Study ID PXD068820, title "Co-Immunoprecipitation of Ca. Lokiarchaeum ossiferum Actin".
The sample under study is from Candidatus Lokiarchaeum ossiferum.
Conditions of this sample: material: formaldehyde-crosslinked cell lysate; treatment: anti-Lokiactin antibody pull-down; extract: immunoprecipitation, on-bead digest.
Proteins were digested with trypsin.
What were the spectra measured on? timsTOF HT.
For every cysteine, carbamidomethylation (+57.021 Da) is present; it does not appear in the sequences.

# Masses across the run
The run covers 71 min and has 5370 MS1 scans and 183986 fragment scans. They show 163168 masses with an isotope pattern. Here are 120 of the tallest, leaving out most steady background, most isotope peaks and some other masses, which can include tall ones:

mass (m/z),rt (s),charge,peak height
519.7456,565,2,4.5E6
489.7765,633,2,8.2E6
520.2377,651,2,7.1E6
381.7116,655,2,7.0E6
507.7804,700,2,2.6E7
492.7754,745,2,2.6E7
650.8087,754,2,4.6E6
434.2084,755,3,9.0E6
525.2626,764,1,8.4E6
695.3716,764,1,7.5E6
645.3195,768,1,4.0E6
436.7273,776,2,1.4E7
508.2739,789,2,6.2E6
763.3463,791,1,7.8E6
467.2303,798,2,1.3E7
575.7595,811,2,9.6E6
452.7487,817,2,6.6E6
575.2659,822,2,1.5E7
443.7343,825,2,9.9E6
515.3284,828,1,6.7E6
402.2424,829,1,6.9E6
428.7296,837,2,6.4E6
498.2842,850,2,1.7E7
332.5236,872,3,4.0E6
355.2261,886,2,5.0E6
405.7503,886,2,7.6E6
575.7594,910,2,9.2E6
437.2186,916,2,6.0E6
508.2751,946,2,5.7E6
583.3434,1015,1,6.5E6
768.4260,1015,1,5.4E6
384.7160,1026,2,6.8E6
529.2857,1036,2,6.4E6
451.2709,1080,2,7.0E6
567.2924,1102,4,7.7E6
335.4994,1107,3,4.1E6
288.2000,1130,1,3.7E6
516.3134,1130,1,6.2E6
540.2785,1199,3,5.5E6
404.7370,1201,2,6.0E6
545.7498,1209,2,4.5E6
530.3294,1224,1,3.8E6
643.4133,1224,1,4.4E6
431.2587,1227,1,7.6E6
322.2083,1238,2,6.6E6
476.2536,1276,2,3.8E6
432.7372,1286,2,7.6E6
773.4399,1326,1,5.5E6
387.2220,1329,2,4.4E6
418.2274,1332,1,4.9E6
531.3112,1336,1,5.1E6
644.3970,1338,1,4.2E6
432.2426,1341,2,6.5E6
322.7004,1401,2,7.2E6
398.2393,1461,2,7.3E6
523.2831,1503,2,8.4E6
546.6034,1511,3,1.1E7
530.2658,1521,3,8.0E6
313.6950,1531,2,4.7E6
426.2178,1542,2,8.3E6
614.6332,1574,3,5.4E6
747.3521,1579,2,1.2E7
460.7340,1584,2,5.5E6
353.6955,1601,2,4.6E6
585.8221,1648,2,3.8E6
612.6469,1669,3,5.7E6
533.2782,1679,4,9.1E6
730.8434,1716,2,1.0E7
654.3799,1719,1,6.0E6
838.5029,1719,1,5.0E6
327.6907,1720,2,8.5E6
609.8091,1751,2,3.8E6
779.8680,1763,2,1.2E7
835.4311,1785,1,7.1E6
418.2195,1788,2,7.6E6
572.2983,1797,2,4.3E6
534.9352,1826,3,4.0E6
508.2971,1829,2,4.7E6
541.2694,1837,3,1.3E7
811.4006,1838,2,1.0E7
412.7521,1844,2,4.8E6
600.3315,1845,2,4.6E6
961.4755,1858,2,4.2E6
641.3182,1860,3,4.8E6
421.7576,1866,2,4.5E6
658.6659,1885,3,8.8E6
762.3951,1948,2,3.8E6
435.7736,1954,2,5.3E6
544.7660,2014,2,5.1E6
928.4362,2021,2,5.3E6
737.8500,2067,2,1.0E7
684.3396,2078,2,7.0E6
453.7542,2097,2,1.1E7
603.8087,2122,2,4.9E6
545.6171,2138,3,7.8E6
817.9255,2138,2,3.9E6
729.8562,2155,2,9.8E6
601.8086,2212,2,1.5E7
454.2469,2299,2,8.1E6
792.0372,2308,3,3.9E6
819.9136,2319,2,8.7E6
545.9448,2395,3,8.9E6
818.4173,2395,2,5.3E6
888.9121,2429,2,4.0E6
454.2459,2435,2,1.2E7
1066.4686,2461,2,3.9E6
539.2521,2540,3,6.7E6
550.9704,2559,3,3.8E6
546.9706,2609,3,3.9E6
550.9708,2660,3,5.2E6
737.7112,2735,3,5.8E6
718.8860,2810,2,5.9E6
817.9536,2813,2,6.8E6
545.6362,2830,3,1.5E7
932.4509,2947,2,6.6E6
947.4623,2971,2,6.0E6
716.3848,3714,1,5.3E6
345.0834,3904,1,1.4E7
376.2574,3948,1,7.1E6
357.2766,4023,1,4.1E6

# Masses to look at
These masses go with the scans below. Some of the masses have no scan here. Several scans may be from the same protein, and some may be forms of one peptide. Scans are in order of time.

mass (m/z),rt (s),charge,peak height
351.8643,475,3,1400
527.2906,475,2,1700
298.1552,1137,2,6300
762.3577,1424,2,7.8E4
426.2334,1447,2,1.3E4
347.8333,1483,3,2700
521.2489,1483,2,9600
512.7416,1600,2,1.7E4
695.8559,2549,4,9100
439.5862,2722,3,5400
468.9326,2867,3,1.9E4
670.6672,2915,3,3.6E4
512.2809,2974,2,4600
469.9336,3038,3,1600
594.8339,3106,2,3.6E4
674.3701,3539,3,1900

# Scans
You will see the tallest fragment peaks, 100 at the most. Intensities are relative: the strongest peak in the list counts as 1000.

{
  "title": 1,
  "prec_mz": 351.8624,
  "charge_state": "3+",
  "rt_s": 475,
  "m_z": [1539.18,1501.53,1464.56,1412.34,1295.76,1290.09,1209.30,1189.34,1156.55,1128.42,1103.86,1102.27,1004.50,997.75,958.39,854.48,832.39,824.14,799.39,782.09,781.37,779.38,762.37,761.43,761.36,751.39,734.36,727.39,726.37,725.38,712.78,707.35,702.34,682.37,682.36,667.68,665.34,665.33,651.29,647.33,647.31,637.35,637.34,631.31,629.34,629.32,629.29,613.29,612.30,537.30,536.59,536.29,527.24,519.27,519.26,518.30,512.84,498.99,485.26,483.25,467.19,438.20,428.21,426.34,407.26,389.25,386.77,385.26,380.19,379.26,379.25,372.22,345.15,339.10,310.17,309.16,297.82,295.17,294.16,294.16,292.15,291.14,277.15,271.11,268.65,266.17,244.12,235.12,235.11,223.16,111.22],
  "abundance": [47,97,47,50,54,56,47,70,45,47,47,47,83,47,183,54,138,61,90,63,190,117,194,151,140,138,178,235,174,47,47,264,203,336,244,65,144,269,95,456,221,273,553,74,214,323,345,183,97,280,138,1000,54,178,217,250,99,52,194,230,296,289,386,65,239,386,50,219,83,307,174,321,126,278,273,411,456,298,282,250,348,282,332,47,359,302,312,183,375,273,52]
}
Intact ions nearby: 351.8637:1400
Peaks accounted for: 266.17 (a2); 268.65 (b4++); 294.16 (b2); 372.22 (y3-NH3); 379.25 (a3); 380.19 (HLE internal); 389.25 (y3); 407.26 (b3); 518.30 (y4); 519.26 (b4-NH3); 536.29 (b4); 629.32 (y5-H2O); 637.34 (a5); 647.33 (y5); 665.33 (b5); 761.36 (b6-H2O); 779.38 (b6)
Match: RHLEENKK
Match probability: 98%
Source protein: Small ribosomal subunit protein uS15 (rps15, A0ABY6HJY6)

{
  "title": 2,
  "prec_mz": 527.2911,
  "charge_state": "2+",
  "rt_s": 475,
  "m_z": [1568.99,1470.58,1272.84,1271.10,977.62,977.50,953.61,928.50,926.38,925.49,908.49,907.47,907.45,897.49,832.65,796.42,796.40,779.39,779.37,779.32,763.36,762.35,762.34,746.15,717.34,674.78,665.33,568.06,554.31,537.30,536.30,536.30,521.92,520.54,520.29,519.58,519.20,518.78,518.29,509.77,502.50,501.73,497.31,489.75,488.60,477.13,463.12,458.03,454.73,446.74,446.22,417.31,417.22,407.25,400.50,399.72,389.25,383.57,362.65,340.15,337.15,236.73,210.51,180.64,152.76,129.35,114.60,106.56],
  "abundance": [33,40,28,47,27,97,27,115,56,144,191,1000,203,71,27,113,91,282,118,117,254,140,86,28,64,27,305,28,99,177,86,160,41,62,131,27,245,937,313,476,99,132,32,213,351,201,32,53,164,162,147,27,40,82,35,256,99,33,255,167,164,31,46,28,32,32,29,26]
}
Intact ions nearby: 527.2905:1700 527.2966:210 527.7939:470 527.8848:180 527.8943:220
The same neutral mass as scan 1, in a different charge state and at about the same time. Shared peaks include that scan's b3, b4, b5, b6, y3 and y4.
Peaks accounted for: 389.25 (y3); 407.25 (b3); 518.29 (y4); 518.78 (prec-NH3++); 536.30 (b4); 665.33 (b5); 762.35 (b6-NH3); 779.39 (b6); 897.49 (y7); 907.47 (b7)
Match: RHLEENKK
Match probability: 95%
Source protein: Small ribosomal subunit protein uS15 (rps15, A0ABY6HJY6)

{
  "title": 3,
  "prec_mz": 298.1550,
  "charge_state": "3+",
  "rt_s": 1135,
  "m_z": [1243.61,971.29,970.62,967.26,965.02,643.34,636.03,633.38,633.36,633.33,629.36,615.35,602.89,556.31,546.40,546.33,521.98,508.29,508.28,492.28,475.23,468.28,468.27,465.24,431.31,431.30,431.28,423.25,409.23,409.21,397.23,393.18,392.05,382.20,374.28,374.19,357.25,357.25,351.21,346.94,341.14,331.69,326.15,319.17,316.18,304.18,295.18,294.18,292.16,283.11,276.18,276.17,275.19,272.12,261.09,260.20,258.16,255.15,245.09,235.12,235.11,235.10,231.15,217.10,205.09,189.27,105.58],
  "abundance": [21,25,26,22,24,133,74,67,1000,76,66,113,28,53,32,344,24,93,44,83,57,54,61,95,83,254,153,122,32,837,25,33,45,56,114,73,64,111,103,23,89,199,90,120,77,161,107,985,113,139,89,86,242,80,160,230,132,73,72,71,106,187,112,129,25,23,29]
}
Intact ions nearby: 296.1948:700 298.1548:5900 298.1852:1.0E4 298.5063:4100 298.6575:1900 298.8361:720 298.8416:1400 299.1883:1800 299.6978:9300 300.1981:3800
Peaks accounted for: no ion series assigned
Match: none found

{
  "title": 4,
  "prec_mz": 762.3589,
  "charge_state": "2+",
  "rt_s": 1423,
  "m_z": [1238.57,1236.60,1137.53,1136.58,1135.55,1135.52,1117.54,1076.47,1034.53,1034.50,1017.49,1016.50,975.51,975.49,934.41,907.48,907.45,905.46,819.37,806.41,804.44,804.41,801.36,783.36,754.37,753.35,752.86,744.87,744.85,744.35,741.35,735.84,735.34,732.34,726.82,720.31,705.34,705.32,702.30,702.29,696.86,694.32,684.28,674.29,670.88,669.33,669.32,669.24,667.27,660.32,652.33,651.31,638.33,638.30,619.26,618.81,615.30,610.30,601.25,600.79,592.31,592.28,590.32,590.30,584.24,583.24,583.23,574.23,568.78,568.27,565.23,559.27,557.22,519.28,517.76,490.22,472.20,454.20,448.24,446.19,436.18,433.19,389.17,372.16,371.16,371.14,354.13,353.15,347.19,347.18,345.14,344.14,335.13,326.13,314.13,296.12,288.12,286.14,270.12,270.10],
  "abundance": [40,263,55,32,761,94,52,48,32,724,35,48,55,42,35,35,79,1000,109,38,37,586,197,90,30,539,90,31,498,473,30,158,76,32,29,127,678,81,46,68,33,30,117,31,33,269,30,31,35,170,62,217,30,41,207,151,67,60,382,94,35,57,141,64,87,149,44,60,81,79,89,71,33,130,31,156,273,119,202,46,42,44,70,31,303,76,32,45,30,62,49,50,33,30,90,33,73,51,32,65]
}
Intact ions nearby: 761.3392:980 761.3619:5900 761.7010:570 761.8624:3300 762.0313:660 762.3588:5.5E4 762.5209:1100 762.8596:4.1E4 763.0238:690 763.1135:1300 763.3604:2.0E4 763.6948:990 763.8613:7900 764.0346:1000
Peaks accounted for: 286.14 (VDA internal); 288.12 (b3); 347.19 (y3); 371.16 (b4-H2O); 389.17 (b4); 433.19 (ETTT internal); 448.24 (y4); 472.20 (b5-H2O); 490.22 (b5); 517.76 (y10++); 519.28 (y5); 559.27 (y11-H2O++); 568.27 (y11++); 568.78 (y11++ 13C); 590.32 (y6); 601.25 (b6-H2O); 610.30 (y12-NH3++); 618.81 (y12++); 619.26 (b6); 660.32 (y13-H2O++); 669.33 (y13++); 702.29 (b7-H2O); 705.34 (y7); 720.31 (b7); 753.35 (prec-H2O++); 801.36 (b8-H2O); 804.41 (y8); 819.37 (b8); 905.46 (y9); 934.41 (b9); 1016.50 (y10-H2O); 1034.50 (y10); 1076.47 (b11); 1117.54 (y11-H2O); 1135.55 (y11); 1236.60 (y12)
Match: GETTTETVDAATAEK
Match probability: 75%

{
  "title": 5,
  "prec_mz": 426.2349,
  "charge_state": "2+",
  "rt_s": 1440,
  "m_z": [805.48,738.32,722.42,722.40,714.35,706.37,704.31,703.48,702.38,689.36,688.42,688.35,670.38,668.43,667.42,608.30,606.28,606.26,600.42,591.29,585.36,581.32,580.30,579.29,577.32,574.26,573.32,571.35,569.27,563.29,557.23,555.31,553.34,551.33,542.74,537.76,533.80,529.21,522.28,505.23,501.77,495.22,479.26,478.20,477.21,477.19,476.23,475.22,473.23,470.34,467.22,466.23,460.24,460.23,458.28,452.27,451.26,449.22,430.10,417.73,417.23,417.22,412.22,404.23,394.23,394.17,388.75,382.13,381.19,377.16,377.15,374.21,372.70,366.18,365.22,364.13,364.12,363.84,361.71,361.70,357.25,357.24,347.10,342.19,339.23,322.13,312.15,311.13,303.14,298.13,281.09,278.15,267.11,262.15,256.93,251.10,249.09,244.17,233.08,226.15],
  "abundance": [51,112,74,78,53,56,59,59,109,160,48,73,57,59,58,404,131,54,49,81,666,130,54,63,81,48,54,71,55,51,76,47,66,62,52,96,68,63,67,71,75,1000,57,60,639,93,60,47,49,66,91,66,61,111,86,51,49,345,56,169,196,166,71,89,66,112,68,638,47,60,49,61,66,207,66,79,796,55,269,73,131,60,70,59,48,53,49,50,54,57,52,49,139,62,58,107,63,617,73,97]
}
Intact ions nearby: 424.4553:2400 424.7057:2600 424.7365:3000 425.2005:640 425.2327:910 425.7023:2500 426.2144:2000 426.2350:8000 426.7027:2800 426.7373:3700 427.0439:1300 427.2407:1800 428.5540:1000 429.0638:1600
Peaks accounted for: 244.17 (y2); 249.09 (b2-H2O); 267.11 (b2); 357.25 (y3); 361.71 (y6++); 364.12 (b3-H2O); 366.18 (HDL internal); 382.13 (b3); 417.23 (prec-H2O++); 417.73 (prec-NH3++); 467.22 (a4); 470.34 (y4); 477.21 (b4-H2O); 479.26 (HDLL internal); 495.22 (b4); 585.36 (y5); 608.30 (b5); 722.42 (y6)
Match: EHDLLPK
Match probability: 98%
Source protein: Small ribosomal subunit protein uS15 (rps15, A0ABY6HJY6)

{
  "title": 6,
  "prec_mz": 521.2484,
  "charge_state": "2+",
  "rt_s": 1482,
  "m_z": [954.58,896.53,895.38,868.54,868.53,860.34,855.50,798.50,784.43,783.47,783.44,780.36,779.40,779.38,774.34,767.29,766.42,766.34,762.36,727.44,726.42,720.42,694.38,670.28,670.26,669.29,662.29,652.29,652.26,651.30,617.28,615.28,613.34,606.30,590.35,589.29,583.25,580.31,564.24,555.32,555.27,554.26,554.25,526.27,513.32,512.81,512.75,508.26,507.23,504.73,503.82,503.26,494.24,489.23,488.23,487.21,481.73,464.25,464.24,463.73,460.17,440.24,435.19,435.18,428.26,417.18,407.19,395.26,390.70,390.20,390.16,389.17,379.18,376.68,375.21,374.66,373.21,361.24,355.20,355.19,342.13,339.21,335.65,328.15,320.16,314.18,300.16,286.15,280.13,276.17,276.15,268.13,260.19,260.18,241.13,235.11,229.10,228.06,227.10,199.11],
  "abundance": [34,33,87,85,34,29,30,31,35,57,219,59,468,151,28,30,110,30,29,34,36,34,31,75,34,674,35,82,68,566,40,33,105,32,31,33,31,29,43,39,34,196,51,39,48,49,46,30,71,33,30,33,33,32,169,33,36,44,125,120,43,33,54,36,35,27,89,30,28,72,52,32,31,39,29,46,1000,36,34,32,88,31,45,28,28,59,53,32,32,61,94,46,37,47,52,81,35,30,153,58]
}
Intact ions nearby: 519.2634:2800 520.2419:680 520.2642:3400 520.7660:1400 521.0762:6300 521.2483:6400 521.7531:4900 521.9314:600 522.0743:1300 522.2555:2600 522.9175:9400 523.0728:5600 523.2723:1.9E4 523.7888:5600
Peaks accounted for: 235.11 (a2); 276.15 (y2); 342.13 (DPE internal); 355.19 (y3-H2O); 373.21 (y3); 390.20 (y6++); 407.19 (KYD internal); 463.73 (y7++); 464.24 (y7++ 13C); 488.23 (y4); 526.27 (a4); 554.26 (b4); 651.30 (y5); 652.26 (b5-NH3); 669.29 (b5); 762.36 (y6-NH3); 766.34 (b6); 779.40 (y6); 895.38 (b7)
Match: DFKYDPEK
Match probability: 99%
Source protein: Small ribosomal subunit protein uS15 (rps15, A0ABY6HJY6)

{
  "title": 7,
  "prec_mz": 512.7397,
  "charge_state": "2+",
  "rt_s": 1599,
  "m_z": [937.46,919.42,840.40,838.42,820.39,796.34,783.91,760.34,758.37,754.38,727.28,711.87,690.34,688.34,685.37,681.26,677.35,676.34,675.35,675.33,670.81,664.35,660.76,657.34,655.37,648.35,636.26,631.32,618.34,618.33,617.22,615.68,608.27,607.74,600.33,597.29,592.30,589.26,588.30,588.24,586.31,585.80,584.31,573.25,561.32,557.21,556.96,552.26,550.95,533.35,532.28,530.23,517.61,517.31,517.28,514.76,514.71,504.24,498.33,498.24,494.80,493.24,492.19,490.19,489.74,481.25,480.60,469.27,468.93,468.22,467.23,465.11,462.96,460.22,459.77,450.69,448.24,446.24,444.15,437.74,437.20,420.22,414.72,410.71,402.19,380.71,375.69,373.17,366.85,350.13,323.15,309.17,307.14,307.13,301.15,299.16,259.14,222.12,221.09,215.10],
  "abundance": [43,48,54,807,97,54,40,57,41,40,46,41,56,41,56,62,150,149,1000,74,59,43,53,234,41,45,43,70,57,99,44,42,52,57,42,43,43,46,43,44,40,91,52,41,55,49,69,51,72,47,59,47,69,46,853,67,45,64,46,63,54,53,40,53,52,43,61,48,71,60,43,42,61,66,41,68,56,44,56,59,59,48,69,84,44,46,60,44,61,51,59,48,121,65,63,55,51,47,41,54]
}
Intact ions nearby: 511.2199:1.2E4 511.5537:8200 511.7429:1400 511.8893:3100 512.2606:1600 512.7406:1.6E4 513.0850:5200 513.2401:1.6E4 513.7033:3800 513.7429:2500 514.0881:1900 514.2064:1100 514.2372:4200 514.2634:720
Peaks accounted for: 259.14 (y4++); 301.15 (y5-NH3++); 307.14 (y2); 350.13 (b3); 410.71 (y7-H2O++); 420.22 (y3); 490.19 (b5-H2O); 517.28 (y4); 600.33 (y5-H2O); 618.33 (y5); 657.34 (y6-H2O); 675.35 (y6); 820.39 (y7-H2O); 838.42 (y7)
Match: DAYGTPLCK
Match probability: 99%
Source protein: Small ribosomal subunit protein uS15 (rps15, A0ABY6HJY6)

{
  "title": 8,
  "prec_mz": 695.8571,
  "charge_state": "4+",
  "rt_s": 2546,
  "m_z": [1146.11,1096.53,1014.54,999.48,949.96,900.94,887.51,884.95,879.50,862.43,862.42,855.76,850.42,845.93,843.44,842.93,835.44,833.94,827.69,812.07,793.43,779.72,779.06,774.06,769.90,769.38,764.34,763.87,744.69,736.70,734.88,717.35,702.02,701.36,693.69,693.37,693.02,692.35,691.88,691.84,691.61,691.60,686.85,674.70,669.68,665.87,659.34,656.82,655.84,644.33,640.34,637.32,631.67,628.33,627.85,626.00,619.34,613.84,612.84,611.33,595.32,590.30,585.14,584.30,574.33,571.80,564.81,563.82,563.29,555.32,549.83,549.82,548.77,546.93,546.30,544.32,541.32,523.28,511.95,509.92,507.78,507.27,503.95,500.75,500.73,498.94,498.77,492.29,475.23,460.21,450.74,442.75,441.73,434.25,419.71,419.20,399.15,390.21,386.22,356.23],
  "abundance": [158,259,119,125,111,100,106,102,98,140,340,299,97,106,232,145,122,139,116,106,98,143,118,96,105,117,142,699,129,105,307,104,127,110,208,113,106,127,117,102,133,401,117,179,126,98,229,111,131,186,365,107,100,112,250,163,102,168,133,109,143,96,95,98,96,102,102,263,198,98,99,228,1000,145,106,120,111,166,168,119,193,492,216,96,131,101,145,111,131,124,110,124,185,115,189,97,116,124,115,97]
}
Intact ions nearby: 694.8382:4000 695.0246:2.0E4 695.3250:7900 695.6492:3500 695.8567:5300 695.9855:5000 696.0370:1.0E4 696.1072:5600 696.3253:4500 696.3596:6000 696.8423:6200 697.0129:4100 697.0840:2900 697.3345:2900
Peaks accounted for: 386.22 (b8++); 442.75 (b9++); 475.23 (b5); 498.77 (b10-NH3++); 507.27 (b10++); 548.77 (y10++); 563.82 (b11++); 619.34 (b12-NH3++); 627.85 (b12++); 640.34 (b17+++); 691.60 (prec-NH3++++); 693.02 (b19+++); 763.87 (y13++); 779.06 (b21+++); 812.07 (b22+++); 833.94 (b15-H2O++); 842.93 (b15++); 862.42 (y8); 999.48 (y9); 1096.53 (y10)
Match: SGSSRPAKLEIQPWFPHSAEEVEAK
Match probability: 99%
Source protein: Small ribosomal subunit protein uS15 (rps15, A0ABY6HJY6)

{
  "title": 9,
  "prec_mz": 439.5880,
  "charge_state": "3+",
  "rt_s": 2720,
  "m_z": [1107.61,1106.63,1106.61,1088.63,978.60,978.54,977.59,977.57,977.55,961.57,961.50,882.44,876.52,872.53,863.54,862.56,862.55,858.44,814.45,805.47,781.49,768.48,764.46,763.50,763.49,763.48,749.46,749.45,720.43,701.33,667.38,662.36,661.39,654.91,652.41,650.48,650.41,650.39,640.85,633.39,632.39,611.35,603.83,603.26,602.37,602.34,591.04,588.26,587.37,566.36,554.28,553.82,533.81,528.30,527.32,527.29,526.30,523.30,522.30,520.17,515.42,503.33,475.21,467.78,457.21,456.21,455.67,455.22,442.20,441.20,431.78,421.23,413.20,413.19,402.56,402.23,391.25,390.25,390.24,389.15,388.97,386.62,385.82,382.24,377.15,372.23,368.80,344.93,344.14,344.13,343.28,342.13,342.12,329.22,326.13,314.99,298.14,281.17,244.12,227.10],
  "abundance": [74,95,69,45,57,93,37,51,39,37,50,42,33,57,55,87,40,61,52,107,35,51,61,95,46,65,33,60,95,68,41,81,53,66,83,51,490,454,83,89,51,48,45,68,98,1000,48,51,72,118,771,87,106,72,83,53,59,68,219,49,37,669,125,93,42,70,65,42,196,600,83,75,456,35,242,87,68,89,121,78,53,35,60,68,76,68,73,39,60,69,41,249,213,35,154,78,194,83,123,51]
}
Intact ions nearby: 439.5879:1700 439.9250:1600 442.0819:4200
Peaks accounted for: 342.13 (PED internal); 372.23 (y3-H2O); 382.24 (y6++); 390.24 (y3); 431.78 (y7++); 441.20 (PEDV internal); 455.22 (b4); 503.33 (y4); 553.82 (y9++); 554.28 (b5); 602.34 (y10++); 632.39 (y5-H2O); 650.41 (y5); 667.38 (b6); 763.49 (y6); 814.45 (b7); 862.55 (y7); 977.57 (y8); 1088.63 (y9-H2O); 1106.63 (y9)
Match: LPEDVLFLSRK
Match probability: 99%
Source protein: Small ribosomal subunit protein uS15 (rps15, A0ABY6HJY6)

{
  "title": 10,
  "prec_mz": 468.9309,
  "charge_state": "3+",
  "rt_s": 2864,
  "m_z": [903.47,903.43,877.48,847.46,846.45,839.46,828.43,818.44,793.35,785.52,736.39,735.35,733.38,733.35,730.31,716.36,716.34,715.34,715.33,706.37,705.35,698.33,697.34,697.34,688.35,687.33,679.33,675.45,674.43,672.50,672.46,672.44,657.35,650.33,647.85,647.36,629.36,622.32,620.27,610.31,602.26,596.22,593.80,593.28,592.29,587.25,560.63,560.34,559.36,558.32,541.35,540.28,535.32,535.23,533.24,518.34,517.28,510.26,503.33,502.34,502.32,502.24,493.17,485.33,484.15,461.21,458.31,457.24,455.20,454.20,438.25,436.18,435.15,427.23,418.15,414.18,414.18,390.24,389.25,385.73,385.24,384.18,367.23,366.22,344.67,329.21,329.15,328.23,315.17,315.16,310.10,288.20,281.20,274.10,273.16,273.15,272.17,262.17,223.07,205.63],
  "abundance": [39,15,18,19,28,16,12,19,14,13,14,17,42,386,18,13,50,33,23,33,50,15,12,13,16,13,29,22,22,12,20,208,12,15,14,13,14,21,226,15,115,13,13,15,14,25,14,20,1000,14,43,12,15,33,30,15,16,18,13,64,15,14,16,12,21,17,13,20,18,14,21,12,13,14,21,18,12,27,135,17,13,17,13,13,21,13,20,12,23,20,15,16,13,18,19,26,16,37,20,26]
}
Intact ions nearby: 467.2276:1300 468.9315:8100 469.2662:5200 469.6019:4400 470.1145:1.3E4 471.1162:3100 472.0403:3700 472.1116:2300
Peaks accounted for: 315.17 (b3); 328.23 (LTL internal); 384.18 (b4-H2O); 385.24 (IGLT internal); 389.25 (y3); 435.15 (ESMS internal); 502.34 (y4); 533.24 (b5); 541.35 (y5-H2O); 559.36 (y5); 602.26 (b6-H2O); 620.27 (b6); 672.44 (y6); 715.34 (b7-H2O); 733.35 (b7); 785.52 (y7); 818.44 (a8); 828.43 (b8-H2O); 846.45 (b8); 903.47 (b9)
Match: KGESMSLIGLTLR
Match probability: 99%
Source protein: Small ribosomal subunit protein uS15 (rps15, A0ABY6HJY6)

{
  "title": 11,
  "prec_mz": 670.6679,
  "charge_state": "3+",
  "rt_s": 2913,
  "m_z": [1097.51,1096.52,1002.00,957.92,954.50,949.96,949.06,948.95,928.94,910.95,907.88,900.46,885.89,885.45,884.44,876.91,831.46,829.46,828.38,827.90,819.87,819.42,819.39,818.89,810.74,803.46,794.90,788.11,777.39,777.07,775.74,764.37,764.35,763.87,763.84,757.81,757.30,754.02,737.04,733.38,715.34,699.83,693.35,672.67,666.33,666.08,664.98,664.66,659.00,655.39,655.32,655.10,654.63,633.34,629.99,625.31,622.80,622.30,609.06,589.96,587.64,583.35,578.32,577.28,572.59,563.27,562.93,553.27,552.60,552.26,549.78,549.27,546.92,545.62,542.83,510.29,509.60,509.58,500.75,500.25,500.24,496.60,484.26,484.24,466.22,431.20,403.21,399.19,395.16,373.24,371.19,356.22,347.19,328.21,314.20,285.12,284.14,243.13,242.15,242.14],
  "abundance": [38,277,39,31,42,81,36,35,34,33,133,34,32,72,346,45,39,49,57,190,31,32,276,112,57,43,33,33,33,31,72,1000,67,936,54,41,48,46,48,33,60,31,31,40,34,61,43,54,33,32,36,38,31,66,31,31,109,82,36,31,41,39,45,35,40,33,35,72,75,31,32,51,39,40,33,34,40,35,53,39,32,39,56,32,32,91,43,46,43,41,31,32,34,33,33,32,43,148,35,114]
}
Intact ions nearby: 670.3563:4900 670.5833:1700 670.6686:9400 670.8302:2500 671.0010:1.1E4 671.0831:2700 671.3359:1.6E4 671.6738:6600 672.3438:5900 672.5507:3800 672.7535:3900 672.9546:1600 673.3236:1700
Peaks accounted for: 243.13 (b2); 347.19 (y3); 356.22 (b3); 371.19 (EIQ internal); 431.20 (PWF internal); 500.24 (y9++); 552.26 (y14+++); 589.96 (y15+++); 622.30 (y11++); 622.80 (y11++ 13C); 664.66 (prec-H2O+++); 715.34 (y12++); 763.87 (y13++); 764.37 (y13++ 13C); 818.89 (y14-H2O++); 819.39 (y14-NH3++); 827.90 (y14++); 884.44 (y15++); 948.95 (y16++); 1096.52 (y10)
Match: LEIQPWFPHSAEEVEAK
Match probability: 99%
Source protein: Small ribosomal subunit protein uS15 (rps15, A0ABY6HJY6)

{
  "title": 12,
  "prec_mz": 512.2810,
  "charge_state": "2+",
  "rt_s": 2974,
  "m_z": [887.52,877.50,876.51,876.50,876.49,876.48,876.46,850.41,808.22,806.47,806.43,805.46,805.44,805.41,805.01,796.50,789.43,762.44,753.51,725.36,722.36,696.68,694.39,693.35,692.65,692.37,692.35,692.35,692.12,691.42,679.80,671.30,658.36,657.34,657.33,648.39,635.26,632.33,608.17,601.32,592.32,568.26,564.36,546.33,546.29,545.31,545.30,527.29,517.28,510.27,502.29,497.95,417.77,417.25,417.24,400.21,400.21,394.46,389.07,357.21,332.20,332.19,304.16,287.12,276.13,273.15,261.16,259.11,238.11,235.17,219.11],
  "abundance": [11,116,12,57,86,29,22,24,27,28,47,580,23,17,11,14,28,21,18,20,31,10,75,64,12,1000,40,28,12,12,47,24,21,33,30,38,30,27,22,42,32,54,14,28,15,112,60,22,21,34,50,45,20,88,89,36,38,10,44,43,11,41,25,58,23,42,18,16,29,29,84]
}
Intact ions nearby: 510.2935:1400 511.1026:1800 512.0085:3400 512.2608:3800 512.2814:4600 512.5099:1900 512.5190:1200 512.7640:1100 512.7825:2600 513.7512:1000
Peaks accounted for: 219.11 (b2); 261.16 (IF internal); 273.15 (y4++); 304.16 (y2); 332.20 (b3); 400.21 (y3-NH3); 417.25 (y3); 527.29 (y4-H2O); 545.31 (y4); 692.37 (y5); 805.46 (y6); 876.50 (y7)
Match: FAIFQIER
Match probability: 99%
Source protein: Uncharacterized protein (NEF87_000856, A0ABY6HMD1)

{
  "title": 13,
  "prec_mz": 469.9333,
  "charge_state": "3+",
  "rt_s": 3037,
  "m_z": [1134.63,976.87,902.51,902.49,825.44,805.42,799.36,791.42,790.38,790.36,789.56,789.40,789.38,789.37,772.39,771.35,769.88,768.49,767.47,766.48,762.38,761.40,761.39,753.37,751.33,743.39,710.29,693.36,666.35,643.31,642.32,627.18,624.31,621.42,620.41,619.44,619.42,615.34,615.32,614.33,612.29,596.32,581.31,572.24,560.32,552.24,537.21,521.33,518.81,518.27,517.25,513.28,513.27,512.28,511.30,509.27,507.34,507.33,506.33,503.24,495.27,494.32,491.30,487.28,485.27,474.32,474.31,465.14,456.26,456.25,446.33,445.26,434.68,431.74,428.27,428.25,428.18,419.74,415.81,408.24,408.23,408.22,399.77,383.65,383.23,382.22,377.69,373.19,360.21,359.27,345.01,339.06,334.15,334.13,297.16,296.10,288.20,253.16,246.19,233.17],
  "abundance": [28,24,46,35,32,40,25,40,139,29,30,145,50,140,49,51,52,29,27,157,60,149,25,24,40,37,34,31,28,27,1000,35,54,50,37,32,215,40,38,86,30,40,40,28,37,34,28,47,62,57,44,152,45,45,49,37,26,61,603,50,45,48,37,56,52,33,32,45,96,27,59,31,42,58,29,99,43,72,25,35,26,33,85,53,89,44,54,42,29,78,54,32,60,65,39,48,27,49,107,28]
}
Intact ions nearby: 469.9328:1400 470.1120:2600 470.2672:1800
Peaks accounted for: 246.19 (y2); 408.23 (FLF internal); 456.26 (b4); 495.27 (b5-H2O); 506.33 (y4); 513.28 (b5); 614.33 (a6); 619.42 (y5); 624.31 (b6-H2O); 642.32 (b6); 766.48 (y6); 789.38 (b7); 902.49 (b8)
Match: LRGEGEFLFLVK
Match probability: 99%
Source protein: Uncharacterized protein (NEF87_000856, A0ABY6HMD1)

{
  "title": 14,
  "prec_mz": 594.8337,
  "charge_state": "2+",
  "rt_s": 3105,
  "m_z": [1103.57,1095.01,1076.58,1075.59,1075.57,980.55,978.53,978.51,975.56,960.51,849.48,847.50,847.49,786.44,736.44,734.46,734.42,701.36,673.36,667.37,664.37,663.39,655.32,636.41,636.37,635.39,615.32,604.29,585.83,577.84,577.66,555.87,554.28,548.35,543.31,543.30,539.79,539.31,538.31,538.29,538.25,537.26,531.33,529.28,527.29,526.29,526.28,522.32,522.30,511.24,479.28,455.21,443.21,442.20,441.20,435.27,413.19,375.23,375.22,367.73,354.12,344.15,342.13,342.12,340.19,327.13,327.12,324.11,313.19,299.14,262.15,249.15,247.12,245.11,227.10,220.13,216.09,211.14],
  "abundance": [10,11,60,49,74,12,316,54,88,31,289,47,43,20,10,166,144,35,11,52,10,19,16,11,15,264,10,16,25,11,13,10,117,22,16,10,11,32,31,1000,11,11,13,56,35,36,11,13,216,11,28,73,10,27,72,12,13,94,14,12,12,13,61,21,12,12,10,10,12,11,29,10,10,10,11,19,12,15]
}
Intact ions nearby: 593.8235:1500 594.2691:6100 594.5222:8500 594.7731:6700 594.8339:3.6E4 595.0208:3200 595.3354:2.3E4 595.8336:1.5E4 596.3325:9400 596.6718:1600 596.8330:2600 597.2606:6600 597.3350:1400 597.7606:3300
Compared with scan 9, the neutral mass is about 128.09 Da lighter. Shared peaks include that scan's b4, b5 and b6. Moved by the same mass: that scan's y3 to 262.15 (y2 here), y4 to 375.23 (y3 here), y5 to 522.30 (y4 here), y6 to 635.39 (y5 here), y7 to 734.46 (y6 here).
Peaks accounted for: 227.10 (PE internal); 262.15 (y2); 340.19 (b3); 342.13 (PED internal); 367.73 (y6++); 375.23 (y3); 441.20 (PEDV internal); 455.21 (b4); 522.30 (y4); 526.29 (a5); 529.28 (y9-H2O++); 538.29 (y9++); 554.28 (b5); 585.83 (prec-H2O++); 635.39 (y5); 667.37 (b6); 734.46 (y6); 849.48 (y7); 960.51 (y8-H2O); 978.53 (y8); 1075.57 (y9)
Match: LPEDVLFLSR
Match probability: 99%
Source protein: Small ribosomal subunit protein uS15 (rps15, A0ABY6HJY6)

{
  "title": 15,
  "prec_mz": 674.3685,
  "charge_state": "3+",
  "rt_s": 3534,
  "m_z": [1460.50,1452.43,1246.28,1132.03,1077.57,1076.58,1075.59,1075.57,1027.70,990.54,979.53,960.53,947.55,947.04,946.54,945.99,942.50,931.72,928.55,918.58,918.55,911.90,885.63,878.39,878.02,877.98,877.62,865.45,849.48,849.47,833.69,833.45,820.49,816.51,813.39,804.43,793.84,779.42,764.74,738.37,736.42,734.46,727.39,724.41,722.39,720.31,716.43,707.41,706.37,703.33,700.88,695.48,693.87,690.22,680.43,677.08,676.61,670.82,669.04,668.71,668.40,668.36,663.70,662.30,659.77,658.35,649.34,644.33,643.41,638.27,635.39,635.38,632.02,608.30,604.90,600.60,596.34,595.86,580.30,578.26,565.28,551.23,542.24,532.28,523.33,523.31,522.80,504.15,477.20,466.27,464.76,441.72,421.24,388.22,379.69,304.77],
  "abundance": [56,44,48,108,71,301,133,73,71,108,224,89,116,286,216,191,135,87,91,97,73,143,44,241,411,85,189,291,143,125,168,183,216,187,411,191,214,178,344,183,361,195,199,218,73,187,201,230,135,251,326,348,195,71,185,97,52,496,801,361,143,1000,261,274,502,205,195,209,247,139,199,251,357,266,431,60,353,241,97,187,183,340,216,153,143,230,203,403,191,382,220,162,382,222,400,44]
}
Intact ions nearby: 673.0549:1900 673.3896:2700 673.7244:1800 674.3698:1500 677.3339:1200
Compared with scan 14, the neutral mass is about 832.43 Da heavier. Shared peaks include scan 14's y5, y6, y7 and y9.
Peaks accounted for: 464.76 (b8-H2O++); 477.20 (b4-H2O); 608.30 (b5); 635.39 (y5); 644.33 (b11++); 668.36 (prec-H2O+++); 668.71 (prec-NH3+++); 669.04 (prec-NH3+++ 13C); 693.87 (b12++); 707.41 (y12++); 734.46 (y6); 820.49 (y14++); 833.45 (b7); 849.48 (y7); 878.02 (y15++); 946.54 (b8); 960.53 (y8-H2O); 1075.59 (y9)
Match: EHDLLPKLPEDVLFLSR
Match probability: 99%
Source protein: Small ribosomal subunit protein uS15 (rps15, A0ABY6HJY6)

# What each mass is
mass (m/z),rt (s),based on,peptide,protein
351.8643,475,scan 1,RHLEENKK,rps15
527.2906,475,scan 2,RHLEENKK,rps15
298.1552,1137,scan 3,unlabelled,-
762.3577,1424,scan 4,GETTTETVDAATAEK (uncertain),-
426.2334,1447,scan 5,EHDLLPK,rps15
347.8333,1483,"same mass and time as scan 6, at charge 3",DFKYDPEK,rps15
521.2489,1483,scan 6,DFKYDPEK,rps15
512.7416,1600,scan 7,DAYGTPLCK,rps15
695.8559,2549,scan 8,SGSSRPAKLEIQPWFPHSAEEVEAK,rps15
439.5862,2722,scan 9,LPEDVLFLSRK,rps15
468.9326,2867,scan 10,KGESMSLIGLTLR,rps15
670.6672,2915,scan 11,LEIQPWFPHSAEEVEAK,rps15
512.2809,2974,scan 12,FAIFQIER,Uncharacterized protein (A0ABY6HMD1)
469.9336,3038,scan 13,LRGEGEFLFLVK,Uncharacterized protein (A0ABY6HMD1)
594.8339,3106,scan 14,LPEDVLFLSR,rps15
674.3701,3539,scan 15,EHDLLPKLPEDVLFLSR,rps15

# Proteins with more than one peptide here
- Scans 1, 2, 5, 6, 7, 8, 9, 10, 11, 14 and 15: 10 peptides of Small ribosomal subunit protein uS15 (rps15, A0ABY6HJY6). These scans cover residues 12-36, 43-64, 77-94, 100-107 and 138-145 of its 151 residues.
- Scans 12 and 13: 2 peptides of Uncharacterized protein (NEF87_000856, A0ABY6HMD1). These scans cover residues 153-160 and 238-249 of its 422 residues.